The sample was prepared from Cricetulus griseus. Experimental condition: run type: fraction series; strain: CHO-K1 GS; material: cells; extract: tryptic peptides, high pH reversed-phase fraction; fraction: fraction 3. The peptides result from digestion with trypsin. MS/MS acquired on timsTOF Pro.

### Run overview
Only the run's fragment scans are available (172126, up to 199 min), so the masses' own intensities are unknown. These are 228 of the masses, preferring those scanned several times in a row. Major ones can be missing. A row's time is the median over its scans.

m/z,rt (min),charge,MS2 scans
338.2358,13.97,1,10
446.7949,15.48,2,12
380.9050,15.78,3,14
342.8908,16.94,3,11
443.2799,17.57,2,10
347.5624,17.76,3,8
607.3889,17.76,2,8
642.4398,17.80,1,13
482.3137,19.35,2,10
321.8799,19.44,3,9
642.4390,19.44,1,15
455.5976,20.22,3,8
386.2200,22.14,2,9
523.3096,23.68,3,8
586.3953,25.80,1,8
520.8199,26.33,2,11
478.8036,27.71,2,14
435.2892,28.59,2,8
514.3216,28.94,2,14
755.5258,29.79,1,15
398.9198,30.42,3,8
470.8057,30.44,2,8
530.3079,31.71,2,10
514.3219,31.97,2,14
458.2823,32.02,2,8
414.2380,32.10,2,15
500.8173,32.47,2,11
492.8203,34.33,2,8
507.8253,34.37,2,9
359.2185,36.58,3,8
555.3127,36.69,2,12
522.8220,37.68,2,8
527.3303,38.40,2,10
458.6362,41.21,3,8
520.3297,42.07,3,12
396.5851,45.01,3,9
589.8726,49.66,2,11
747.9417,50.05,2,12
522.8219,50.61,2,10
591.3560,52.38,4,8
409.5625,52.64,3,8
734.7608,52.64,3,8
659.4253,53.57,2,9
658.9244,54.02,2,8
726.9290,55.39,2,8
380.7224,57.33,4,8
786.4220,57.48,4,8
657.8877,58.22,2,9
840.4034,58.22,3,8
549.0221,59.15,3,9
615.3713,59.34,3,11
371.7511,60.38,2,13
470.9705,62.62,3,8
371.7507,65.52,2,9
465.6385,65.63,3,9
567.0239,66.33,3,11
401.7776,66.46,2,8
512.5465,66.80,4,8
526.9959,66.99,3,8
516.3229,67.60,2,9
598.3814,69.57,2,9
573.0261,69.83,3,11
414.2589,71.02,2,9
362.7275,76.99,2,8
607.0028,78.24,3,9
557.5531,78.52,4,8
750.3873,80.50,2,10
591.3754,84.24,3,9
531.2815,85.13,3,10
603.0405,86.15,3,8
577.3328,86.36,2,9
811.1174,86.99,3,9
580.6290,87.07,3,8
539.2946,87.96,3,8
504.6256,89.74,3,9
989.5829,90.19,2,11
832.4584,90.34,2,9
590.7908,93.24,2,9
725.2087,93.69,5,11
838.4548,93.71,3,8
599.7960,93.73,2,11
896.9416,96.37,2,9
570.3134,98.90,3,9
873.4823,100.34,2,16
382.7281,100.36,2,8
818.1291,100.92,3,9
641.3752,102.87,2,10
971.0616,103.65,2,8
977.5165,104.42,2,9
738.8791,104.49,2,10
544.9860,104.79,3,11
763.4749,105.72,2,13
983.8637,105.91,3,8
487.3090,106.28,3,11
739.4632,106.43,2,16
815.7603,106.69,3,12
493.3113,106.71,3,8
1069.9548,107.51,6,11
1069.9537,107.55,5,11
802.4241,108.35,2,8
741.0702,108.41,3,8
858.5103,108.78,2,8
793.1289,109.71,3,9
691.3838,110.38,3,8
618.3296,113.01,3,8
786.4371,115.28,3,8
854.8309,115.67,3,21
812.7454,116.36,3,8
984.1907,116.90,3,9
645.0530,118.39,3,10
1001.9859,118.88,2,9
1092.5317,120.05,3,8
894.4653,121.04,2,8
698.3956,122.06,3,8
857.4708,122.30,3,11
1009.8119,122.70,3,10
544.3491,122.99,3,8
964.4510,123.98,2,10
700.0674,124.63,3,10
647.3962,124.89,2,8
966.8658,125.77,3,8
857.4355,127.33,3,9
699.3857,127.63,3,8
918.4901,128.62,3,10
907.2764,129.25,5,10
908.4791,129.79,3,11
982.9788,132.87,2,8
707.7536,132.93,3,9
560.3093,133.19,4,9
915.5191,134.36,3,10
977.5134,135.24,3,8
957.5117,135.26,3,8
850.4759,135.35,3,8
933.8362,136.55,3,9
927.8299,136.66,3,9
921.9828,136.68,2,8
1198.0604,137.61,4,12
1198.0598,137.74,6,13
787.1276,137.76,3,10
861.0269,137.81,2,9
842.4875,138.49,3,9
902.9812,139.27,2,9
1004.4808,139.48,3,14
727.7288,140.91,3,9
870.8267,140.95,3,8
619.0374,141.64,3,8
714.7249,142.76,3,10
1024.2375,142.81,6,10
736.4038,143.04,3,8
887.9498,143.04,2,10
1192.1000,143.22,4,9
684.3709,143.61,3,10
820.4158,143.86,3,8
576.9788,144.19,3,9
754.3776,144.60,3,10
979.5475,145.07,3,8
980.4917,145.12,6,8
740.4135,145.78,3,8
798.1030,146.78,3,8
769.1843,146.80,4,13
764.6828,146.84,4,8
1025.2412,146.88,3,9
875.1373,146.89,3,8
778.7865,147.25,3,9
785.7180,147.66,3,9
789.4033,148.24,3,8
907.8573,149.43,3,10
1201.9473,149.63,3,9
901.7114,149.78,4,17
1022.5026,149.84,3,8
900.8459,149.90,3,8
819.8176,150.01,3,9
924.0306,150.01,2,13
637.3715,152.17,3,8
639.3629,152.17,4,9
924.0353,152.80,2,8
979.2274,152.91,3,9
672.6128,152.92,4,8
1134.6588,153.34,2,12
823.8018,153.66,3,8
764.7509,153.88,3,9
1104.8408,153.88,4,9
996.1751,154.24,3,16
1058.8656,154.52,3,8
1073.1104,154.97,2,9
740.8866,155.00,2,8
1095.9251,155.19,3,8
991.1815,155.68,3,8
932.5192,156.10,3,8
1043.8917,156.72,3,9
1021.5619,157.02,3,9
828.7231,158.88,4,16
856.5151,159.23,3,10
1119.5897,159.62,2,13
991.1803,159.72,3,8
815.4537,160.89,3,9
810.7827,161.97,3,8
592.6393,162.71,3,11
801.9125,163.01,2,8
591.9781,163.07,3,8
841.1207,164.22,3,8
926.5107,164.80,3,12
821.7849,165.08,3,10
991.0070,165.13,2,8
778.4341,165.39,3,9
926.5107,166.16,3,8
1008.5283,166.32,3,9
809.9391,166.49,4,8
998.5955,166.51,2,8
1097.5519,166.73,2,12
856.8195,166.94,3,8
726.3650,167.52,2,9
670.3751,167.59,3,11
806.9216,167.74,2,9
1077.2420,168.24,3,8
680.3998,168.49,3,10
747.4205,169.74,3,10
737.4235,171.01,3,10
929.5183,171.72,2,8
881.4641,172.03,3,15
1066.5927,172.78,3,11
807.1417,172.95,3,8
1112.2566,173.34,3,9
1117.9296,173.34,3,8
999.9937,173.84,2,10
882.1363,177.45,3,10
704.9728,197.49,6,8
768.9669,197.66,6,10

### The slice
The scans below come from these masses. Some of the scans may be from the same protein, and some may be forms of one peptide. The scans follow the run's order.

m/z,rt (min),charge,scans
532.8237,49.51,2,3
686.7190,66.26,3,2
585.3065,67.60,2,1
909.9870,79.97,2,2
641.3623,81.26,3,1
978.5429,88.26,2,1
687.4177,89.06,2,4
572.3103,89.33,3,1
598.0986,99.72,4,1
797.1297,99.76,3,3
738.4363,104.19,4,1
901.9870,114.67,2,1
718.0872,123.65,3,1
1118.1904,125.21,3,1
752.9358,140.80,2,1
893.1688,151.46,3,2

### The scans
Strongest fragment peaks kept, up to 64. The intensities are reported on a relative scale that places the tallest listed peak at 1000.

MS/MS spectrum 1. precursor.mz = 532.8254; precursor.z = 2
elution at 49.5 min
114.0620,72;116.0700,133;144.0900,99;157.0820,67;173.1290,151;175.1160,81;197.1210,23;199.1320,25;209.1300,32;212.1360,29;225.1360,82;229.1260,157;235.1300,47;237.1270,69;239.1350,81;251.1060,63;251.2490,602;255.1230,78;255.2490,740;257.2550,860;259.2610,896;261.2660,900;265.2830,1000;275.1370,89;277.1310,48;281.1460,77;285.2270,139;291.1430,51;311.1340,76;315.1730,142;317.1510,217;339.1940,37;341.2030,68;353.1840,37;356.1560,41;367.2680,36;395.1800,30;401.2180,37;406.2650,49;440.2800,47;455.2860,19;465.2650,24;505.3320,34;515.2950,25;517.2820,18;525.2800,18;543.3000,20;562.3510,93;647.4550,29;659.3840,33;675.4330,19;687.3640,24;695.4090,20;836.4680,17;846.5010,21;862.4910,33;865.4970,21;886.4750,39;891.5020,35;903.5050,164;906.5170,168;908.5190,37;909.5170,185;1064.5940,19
Candidate sequences:
#1 (tmtpro)-TVGLQSR (prob. 75%)
#2 (tmtpro)-TGVITNR (prob. 15%)
More than one peptide fits the precursor and some of the fragments.
Peak annotations (top candidate):
y1 +R	175.1160
y6	659.3840
b1 +(tmtpro)-T	406.2650
b2 +V	505.3320
b3 +G	562.3510
b4 +L	675.4330

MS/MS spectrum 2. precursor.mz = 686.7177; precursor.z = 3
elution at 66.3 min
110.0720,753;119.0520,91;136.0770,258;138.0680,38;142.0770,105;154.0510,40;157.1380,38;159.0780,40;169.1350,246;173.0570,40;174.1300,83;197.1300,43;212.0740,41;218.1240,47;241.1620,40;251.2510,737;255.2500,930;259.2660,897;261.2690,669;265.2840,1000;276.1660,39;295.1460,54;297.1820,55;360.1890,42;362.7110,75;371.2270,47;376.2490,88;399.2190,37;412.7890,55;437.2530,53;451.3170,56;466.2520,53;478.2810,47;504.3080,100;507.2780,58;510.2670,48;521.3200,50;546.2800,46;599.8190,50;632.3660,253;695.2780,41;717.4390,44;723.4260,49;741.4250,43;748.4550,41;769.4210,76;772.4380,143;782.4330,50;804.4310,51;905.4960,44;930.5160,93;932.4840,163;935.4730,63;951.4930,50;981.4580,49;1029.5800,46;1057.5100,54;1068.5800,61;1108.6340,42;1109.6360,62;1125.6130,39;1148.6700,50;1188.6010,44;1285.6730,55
Candidate sequences:
#1 (tmtpro)-AQQHYPVSAGYTK(tmtpro) (prob. 99%)
Peak annotations:
y1 +K(tmtpro)	451.3170
y4 +GYT	772.4380
y6 +SA	930.5160
y7 +V	1029.5800
b1 +(tmtpro)-A	376.2490
b2 +Q	504.3080
b3 +Q	632.3660
b4 +H	769.4210
b5 +Y	932.4840
y8-H2O	1108.6340
a4	741.4250
internal YPV	360.1890
imm H	110.0720
imm Y	136.0770

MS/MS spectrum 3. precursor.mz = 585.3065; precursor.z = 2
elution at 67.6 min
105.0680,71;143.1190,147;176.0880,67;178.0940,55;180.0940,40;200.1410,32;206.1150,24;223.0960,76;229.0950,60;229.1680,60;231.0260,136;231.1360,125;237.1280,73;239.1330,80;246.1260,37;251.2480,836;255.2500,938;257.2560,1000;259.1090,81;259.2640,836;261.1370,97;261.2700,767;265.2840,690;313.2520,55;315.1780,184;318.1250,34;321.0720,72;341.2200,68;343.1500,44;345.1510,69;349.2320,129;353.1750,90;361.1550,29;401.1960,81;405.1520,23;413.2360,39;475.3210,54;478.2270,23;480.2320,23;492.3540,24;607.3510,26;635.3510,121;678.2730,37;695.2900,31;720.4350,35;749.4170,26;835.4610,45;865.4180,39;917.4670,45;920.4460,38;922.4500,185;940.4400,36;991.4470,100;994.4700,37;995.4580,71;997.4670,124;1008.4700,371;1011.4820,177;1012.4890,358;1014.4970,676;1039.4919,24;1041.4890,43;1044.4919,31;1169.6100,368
Candidate sequences:
#1 (tmtpro)-GLC(cam)LSC(cam)R (prob. 85%)
#2 another sequence or form (prob. 15%)
Peak annotations:
y5	695.2900
b2 +(tmtpro)-GL	475.3210
b3 +C(cam)	635.3510
b5 +LS	835.4610
y2-NH3	318.1250
y3-NH3	405.1520
y5-NH3	678.2730
a3	607.3510
precursor	1169.6100

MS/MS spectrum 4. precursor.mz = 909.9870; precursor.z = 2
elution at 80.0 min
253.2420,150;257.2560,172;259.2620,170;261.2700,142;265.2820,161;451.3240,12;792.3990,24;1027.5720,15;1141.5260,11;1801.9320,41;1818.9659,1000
Candidate sequences:
#1 (tmtpro)-C(cam)NNVGYEINK(tmtpro) (prob. 90%)
Peak annotations:
y1 +K(tmtpro)	451.3240
y6	1027.5720
b4	792.3990
b7 +GYE	1141.5260
precursor	1818.9659

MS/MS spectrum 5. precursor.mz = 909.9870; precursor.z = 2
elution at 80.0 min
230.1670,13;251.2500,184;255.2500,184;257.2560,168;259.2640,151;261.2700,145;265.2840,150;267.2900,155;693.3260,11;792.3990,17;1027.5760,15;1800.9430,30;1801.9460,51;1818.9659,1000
Candidate sequences:
#1 (tmtpro)-C(cam)NNVGYEINK(tmtpro) (prob. 60%)
#2 another sequence or form (prob. 40%)
Peak annotations:
y6	1027.5760
b3 +(tmtpro)-C(cam)NN	693.3260
b4 +V	792.3990
precursor	1818.9659

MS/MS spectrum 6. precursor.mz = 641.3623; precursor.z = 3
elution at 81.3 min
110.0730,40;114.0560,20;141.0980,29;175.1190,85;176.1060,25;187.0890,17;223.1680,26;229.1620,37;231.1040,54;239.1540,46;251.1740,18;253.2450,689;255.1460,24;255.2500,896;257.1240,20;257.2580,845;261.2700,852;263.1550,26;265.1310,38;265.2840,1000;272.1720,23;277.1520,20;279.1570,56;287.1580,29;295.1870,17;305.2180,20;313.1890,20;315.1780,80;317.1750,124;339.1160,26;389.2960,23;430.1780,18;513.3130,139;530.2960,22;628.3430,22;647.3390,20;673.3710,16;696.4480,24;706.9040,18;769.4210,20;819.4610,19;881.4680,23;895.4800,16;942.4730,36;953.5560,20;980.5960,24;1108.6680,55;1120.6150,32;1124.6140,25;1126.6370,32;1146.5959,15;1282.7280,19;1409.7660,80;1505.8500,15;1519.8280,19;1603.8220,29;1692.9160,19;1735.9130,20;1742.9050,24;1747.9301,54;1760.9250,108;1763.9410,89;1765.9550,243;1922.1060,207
Candidate sequences:
#1 (tmtpro)-NK(tmtpro)EQWDQLPR (prob. 90%)
Peak annotations:
y1 +R	175.1190
y2 +P	272.1720
y4 +QL	513.3130
y5 +D	628.3430
y7 +QW	942.4730
b3 +(tmtpro)-NK(tmtpro)E	980.5960
b4 +Q	1108.6680
b6 +WD	1409.7660
b7 2+ +Q	769.4210
b9 +LP	1747.9301
y2-NH3	255.1460
b7-H2O	1519.8280

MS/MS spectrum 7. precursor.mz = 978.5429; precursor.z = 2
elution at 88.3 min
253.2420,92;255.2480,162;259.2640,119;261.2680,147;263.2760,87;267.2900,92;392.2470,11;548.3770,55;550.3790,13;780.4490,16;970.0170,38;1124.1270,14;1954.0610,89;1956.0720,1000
Candidate sequences:
#1 (tmtpro)-SQQLDSNVTMPK(tmtpro) (prob. 90%)
Peak annotations:
y2 +PK(tmtpro)	548.3770
y4 +TM	780.4490
b1 +(tmtpro)-S	392.2470
precursor-NH3 2+	970.0170
precursor	1956.0720

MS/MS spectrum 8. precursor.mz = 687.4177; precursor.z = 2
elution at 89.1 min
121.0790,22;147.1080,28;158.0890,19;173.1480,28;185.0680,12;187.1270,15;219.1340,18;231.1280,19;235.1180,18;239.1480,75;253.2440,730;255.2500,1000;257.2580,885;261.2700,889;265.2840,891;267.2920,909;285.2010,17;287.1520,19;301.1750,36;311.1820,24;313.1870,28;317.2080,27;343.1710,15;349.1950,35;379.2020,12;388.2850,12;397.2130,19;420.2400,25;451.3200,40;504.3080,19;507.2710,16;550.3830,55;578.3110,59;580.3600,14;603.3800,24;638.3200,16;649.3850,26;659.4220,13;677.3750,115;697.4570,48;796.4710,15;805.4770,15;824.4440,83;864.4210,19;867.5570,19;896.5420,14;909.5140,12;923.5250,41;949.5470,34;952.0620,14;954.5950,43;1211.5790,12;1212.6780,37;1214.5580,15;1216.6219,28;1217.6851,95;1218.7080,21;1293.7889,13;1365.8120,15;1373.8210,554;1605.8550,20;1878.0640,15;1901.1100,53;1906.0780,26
Candidate sequences:
#1 (tmtpro)-DSAVFVK(tmtpro) (prob. 90%)
Peak annotations:
y1 +K(tmtpro)	451.3200
y2 +V	550.3830
y3 +F	697.4570
y5 +AV	867.5570
y6 +S	954.5950
b1 +(tmtpro)-D	420.2400
b2 +S	507.2710
b3 +A	578.3110
b4 +V	677.3750
b5 +F	824.4440
b6 +V	923.5250
a4	649.3850
precursor	1373.8210

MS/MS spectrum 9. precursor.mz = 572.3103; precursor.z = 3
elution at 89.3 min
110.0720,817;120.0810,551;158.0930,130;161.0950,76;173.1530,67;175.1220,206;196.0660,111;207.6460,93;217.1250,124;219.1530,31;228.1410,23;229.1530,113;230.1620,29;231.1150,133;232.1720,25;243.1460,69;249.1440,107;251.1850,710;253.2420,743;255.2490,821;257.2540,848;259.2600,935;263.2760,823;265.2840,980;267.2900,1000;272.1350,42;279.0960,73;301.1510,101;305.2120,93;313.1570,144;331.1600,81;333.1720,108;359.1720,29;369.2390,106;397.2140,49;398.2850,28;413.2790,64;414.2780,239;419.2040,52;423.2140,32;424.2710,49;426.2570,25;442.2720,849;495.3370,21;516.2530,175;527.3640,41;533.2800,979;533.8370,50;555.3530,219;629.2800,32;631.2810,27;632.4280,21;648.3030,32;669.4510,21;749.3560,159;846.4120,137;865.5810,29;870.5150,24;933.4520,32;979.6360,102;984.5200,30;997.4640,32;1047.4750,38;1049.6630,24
Candidate sequences:
#1 (tmtpro)-HLLNSPTDPFNR (prob. 99%)
Peak annotations:
y1 +R	175.1220
y4 +PFN	533.2800
y5 +D	648.3030
y6 +T	749.3560
y7 +P	846.4120
y8 +S	933.4520
y9 +N	1047.4750
b1 +(tmtpro)-H	442.2720
b2 +L	555.3530
y1-NH3	158.0930
y2-NH3	272.1350
y3-NH3	419.2040
y4-NH3	516.2530
y5-NH3	631.2810
b5-H2O 2+	426.2570
a1	414.2780
a2	527.3640
internal PFN	359.1720
imm H	110.0720
imm F	120.0810
intact tag	305.2120

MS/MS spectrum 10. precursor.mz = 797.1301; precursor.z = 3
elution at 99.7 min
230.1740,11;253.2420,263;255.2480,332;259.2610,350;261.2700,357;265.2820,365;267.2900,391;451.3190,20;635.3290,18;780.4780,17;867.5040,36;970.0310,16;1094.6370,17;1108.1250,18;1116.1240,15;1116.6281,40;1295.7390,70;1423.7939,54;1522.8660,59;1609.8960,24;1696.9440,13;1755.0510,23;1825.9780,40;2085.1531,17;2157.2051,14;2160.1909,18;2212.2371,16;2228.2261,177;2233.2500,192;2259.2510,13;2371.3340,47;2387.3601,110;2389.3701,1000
Candidate sequences:
#1 (tmtpro)-SQDK(tmtpro)LDQVSSEIK(tmtpro) (prob. 90%)
Peak annotations:
y1 +K(tmtpro)	451.3190
y4 +SEI	780.4780
y5 +S	867.5040
y7 +QV	1094.6370
y10 +K(tmtpro)LD	1755.0510
b3 +(tmtpro)-SQD	635.3290
b6 +K(tmtpro)LD	1295.7390
b7 +Q	1423.7939
b8 +V	1522.8660
b9 +S	1609.8960
b10 +S	1696.9440
b11 +E	1825.9780
b12 2+ +I	970.0310
precursor	2389.3701

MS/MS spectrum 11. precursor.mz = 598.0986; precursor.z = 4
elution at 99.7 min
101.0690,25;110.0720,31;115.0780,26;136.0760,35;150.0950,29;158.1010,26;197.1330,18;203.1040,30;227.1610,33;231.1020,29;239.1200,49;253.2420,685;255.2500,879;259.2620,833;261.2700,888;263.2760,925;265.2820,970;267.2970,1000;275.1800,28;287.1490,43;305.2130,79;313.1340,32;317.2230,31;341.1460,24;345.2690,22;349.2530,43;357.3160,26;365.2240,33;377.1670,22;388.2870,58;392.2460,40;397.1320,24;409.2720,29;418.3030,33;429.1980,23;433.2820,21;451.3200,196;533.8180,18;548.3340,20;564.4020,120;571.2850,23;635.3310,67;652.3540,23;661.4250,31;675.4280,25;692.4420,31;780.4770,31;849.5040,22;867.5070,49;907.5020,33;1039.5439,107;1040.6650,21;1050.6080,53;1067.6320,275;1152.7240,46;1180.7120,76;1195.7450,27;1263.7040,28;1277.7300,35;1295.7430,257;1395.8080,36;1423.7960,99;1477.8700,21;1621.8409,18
The same neutral mass as scan 10, in a different charge state and at about the same time. Recurring here: scan 10's b3, b6, b7, y1, y4 and y5.
Candidate sequences:
#1 (tmtpro)-SQDK(tmtpro)LDQVSSEIK(tmtpro) (prob. 99%)
Peak annotations:
y1 +K(tmtpro)	451.3200
y2 +I	564.4020
y4 +SE	780.4770
y5 +S	867.5070
b1 +(tmtpro)-S	392.2460
b3 +QD	635.3310
b4 +K(tmtpro)	1067.6320
b5 +L	1180.7120
b6 +D	1295.7430
b7 +Q	1423.7960
y3-H2O	675.4280
y5-H2O	849.5040
b4-NH3	1050.6080
b6-H2O	1277.7300
a5	1152.7240
a7	1395.8080
intact tag	305.2130

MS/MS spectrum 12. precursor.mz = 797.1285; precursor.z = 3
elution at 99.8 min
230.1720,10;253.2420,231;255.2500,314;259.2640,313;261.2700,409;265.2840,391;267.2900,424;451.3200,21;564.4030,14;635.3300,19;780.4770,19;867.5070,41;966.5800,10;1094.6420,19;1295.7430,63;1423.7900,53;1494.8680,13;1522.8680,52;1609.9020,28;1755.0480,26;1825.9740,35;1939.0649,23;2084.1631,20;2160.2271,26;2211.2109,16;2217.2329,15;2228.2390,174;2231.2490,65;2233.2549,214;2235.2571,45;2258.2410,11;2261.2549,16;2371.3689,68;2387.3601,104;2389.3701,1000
Same neutral mass as scan 11, in a different charge state and at about the same time. Recurring here: scan 11's b3, b6, b7, y1, y2, y4 and y5.
Candidate sequences:
#1 (tmtpro)-SQDK(tmtpro)LDQVSSEIK(tmtpro) (prob. 90%)
Peak annotations:
y1 +K(tmtpro)	451.3200
y2 +I	564.4030
y4 +SE	780.4770
y5 +S	867.5070
y6 +V	966.5800
y7 +Q	1094.6420
y10 +K(tmtpro)LD	1755.0480
b3 +(tmtpro)-SQD	635.3300
b6 +K(tmtpro)LD	1295.7430
b7 +Q	1423.7900
b8 +V	1522.8680
b9 +S	1609.9020
b11 +SE	1825.9740
b12 +I	1939.0649
a8	1494.8680
precursor	2389.3701

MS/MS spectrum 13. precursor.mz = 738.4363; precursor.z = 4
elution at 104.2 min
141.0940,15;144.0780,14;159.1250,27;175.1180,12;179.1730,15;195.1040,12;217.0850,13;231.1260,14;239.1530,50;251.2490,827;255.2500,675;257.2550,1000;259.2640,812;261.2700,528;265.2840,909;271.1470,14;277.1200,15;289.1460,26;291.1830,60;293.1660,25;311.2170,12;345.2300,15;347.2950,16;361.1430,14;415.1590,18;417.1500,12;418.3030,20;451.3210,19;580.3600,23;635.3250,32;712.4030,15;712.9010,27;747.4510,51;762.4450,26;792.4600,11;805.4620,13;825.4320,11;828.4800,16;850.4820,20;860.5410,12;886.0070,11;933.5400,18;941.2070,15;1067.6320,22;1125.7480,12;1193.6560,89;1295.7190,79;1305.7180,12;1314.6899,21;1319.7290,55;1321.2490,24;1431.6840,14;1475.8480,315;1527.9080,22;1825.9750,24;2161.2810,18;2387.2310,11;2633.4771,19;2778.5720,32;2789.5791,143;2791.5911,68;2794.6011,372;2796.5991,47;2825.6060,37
Relative to scan 10, this peptide measures about 561.35 Da heavier. The peaks in common include scan 10's b3, b11 and y1.
Candidate sequences:
#1 (tmtpro)-SQDK(tmtpro)LDQVSSEIK(tmtpro)EK(tmtpro) (prob. 90%)
Peak annotations:
y1 +K(tmtpro)	451.3210
y2 +E	580.3600
y4 +IK(tmtpro)	1125.7480
y8	1527.9080
y9 2+ +Q	828.4800
y10 2+ +D	886.0070
b3 +(tmtpro)-SQD	635.3250
b4 +K(tmtpro)	1067.6320
b7 2+ +LDQ	712.4030
b9 2+ +VS	805.4620
b11 +SE	1825.9750
y11-H2O 2+	933.5400

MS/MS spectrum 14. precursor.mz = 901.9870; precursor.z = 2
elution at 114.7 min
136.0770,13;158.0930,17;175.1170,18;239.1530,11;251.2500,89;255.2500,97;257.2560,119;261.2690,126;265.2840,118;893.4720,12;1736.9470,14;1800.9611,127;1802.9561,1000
Candidate sequences:
#1 (tmtpro)-YFSGPTITLENTR (prob. 60%)
#2 another sequence or form (prob. 40%)
Peak annotations:
y1 +R	175.1170
y1-NH3	158.0930
precursor-NH3 2+	893.4720
precursor	1802.9561
imm Y	136.0770

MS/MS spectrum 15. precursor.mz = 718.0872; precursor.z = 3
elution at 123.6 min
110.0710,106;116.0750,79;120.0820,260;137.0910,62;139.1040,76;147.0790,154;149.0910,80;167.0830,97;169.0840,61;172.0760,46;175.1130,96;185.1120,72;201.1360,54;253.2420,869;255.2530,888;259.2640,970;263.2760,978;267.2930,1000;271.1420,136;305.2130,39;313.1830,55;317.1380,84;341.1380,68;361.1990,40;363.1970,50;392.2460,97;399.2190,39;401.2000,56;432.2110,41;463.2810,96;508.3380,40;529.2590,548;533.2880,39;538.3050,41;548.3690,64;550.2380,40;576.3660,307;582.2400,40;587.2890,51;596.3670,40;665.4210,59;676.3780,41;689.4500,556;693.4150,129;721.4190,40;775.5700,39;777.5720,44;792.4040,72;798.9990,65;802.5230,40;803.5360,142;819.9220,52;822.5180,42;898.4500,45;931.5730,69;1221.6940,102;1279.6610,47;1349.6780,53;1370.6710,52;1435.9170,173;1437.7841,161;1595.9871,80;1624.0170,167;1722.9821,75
Candidate sequences:
#1 (tmtpro)-SALIIEQRELEDK(tmtpro) (prob. 90%)
Peak annotations:
y7	1221.6940
b1 +(tmtpro)-S	392.2460
b2 +A	463.2810
b3 +L	576.3660
b4 +I	689.4500
b5 +I	802.5230
b6 +E	931.5730
y6-H2O 2+	538.3050
a3	548.3690
intact tag	305.2130

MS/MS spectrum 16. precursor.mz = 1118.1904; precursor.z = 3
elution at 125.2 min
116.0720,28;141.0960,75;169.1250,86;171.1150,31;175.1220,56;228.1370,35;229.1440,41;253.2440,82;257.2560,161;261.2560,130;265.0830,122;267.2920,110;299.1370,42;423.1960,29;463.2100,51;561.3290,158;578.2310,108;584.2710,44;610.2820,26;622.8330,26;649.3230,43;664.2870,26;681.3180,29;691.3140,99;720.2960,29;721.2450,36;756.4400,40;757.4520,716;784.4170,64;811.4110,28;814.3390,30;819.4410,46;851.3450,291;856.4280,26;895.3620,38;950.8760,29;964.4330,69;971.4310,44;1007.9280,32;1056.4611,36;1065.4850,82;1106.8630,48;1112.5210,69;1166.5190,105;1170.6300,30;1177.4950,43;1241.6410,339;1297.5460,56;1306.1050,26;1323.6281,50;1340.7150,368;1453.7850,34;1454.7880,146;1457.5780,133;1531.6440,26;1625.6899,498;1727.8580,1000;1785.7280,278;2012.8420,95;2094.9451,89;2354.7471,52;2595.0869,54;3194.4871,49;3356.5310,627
Candidate sequences:
#1 (tmtpro)-QQPVPNSDAVLNC(cam)PAC(cam)MTTLC(cam)LDC(cam)QR (prob. 99%)
Peak annotations:
y1 +R	175.1220
y3 +C(cam)Q	463.2100
y4 +D	578.2310
y5 +L	691.3140
y6 +C(cam)	851.3450
y7 +L	964.4330
y8 +T	1065.4850
y9 +T	1166.5190
y10 +M	1297.5460
y11 +C(cam)	1457.5780
y13 +PA	1625.6899
y14 +C(cam)	1785.7280
y16 +LN	2012.8420
y17 2+ +V	1056.4611
b2 +(tmtpro)-QQ	561.3290
b4 +PV	757.4520
b8	1170.6300
b9 +A	1241.6410
b10 +V	1340.7150
b11 +L	1453.7850
b13 +NC(cam)	1727.8580
y11-H2O 2+	720.2960
precursor-NH3 3+	1112.5210
internal PVPNSD	610.2820

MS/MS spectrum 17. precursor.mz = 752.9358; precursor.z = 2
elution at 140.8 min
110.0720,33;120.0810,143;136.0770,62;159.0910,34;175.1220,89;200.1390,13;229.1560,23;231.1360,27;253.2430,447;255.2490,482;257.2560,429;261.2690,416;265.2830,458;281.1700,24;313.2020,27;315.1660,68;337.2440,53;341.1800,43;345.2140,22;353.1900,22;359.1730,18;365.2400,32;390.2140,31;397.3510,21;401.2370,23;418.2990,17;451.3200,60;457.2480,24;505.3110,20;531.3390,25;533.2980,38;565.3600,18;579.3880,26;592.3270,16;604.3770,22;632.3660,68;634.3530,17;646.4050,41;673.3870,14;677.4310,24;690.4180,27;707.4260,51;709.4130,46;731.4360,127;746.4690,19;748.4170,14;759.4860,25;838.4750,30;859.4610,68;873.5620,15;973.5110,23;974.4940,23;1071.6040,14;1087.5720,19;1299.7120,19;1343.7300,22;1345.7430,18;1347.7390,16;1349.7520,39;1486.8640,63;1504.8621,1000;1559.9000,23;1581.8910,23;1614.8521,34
Candidate sequences:
#1 (tmtpro)-LLDLLNEGSAR (prob. 90%)
Peak annotations:
y1 +R	175.1220
y4 +GSA	390.2140
y8	859.4610
y9 +D	974.4940
y10 +L	1087.5720
b1 +(tmtpro)-L	418.2990
b3 +LD	646.4050
b4 +L	759.4860
precursor	1504.8621

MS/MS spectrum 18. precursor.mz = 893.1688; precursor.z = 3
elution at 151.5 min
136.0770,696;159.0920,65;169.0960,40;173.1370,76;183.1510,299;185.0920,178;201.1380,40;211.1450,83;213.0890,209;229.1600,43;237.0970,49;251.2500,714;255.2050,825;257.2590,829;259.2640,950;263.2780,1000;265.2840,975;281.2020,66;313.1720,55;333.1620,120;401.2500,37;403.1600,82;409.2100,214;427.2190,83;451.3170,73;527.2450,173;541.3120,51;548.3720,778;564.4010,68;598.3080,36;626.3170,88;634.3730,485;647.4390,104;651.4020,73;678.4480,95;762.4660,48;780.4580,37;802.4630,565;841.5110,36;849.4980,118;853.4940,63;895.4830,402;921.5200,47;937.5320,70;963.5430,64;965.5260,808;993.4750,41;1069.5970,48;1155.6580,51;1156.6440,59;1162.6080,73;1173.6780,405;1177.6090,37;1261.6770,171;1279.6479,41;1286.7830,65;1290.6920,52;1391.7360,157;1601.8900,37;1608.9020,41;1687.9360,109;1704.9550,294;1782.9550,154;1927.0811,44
Candidate sequences:
#1 (tmtpro)-TLDPAYPDITLPLNSDVPK(tmtpro) (prob. 99%)
Peak annotations:
y1 +K(tmtpro)	451.3170
y2 +P	548.3720
y3 +V	647.4390
y4 +D	762.4660
y5 +S	849.4980
y6 +N	963.5430
y8 +PL	1173.6780
b3 +(tmtpro)-TLD	634.3730
b5 +PA	802.4630
b6 +Y	965.5260
b8 +PD	1177.6090
b9 +I	1290.6920
b10 +T	1391.7360
b12 +LP	1601.8900
y8-H2O	1155.6580
y8-NH3	1156.6440
a6	937.5320
internal PDIT	427.2190
internal PLNSD	527.2450
internal PLNSDV	626.3170
imm Y	136.0770
Probably mixed in: (tmtpro)-YLAGADPSTVEMC(cam)YPPIIQSGGNYNLK(tmtpro) [z=4] - y2 564.4010, y3 678.4480, b5 780.4580, y4 841.5110, b6 895.4830, y7 1069.5970, y13 1704.9550

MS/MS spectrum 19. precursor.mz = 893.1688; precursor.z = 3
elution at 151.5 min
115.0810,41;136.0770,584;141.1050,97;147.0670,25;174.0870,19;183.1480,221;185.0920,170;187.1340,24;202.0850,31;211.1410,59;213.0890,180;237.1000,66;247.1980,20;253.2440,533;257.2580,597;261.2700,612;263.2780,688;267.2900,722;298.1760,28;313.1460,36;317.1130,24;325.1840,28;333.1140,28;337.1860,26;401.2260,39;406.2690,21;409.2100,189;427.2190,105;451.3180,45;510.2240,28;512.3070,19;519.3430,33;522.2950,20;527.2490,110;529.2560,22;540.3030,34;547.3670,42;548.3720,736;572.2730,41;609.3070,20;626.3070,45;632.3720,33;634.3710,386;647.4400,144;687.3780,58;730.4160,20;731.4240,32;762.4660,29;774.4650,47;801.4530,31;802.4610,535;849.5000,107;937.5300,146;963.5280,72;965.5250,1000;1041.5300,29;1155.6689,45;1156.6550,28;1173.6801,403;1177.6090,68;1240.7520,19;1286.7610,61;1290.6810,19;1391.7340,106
Same precursor as scan 18 and at about the same time. Recurring here: that scan's b9, b10, y1, y2, y3, y4, y5 and y8.
Candidate sequences:
#1 (tmtpro)-TLDPAYPDITLPLNSDVPK(tmtpro) (prob. 99%)
Peak annotations:
y1 +K(tmtpro)	451.3180
y2 +P	548.3720
y3 +V	647.4400
y4 +D	762.4660
y5 +S	849.5000
y8 +PLN	1173.6801
y9 +L	1286.7610
b2 +(tmtpro)-TL	519.3430
b3 +D	634.3710
b4 +P	731.4240
b5 +A	802.4610
b6 +Y	965.5250
b8 +PD	1177.6090
b9 +I	1290.6810
b10 +T	1391.7340
y8-H2O	1155.6689
y8-NH3	1156.6550
a5	774.4650
a6	937.5300
internal PLN	325.1840
internal PDIT	427.2190
internal PDITL	540.3030
imm Y	136.0770

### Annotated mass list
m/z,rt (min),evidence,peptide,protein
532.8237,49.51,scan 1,(tmtpro)-TVGLQSR (uncertain),"Hsd17b12, if the peptide is right"
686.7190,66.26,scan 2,(tmtpro)-AQQHYPVSAGYTK(tmtpro),Lipoprotein lipase (A0A061IKA1)
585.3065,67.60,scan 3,(tmtpro)-GLC(cam)LSC(cam)R,Lipoprotein lipase (A0A061IKA1)
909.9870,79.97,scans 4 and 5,(tmtpro)-C(cam)NNVGYEINK(tmtpro),Lipoprotein lipase (A0A061IKA1)
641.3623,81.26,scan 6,(tmtpro)-NK(tmtpro)EQWDQLPR,Ube4b
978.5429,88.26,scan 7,(tmtpro)-SQQLDSNVTMPK(tmtpro),Gemin2
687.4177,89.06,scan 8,(tmtpro)-DSAVFVK(tmtpro),Lipoprotein lipase (A0A061IKA1)
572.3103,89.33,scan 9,(tmtpro)-HLLNSPTDPFNR,Ube4b
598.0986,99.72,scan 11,(tmtpro)-SQDK(tmtpro)LDQVSSEIK(tmtpro),Hsd17b12
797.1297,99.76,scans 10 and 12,(tmtpro)-SQDK(tmtpro)LDQVSSEIK(tmtpro),Hsd17b12
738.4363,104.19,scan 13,(tmtpro)-SQDK(tmtpro)LDQVSSEIK(tmtpro)EK(tmtpro),Hsd17b12
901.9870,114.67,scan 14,(tmtpro)-YFSGPTITLENTR (uncertain),"Ube4b, if the peptide is right"
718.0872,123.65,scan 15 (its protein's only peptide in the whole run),(tmtpro)-SALIIEQRELEDK(tmtpro),Shroom2 (rests on one peptide)
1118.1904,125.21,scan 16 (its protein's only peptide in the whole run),(tmtpro)-QQPVPNSDAVLNC(cam)PAC(cam)MTTLC(cam)LDC(cam)QR,Eapp (rests on one peptide)
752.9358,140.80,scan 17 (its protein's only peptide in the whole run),(tmtpro)-LLDLLNEGSAR,Kif22 (rests on one peptide)
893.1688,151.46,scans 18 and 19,(tmtpro)-TLDPAYPDITLPLNSDVPK(tmtpro),Ube4b

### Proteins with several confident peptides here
- Scans 2, 3, 4 and 8: 4 peptides of Lipoprotein lipase (H671_1g2493, A0A061IKA1). These scans cover residues 117-129, 300-306, 310-319 and 458-464 of its 487 residues. Scan 5 may belong here too.
- Scans 6, 9, 18 and 19: 3 peptides of Ubiquitin conjugation factor E4 (Ube4b, A0A9J7GMX7). These scans cover residues 962-980, 1162-1171 and 1366-1377 of its 1407 residues. Scan 14 may belong here too.
- Scans 10, 11, 12 and 13: 2 peptides of Very-long-chain 3-oxoacyl-CoA reductase (Hsd17b12, G3HWX8). These scans cover residues 83-97 of its 312 residues. Scan 1 may belong here too.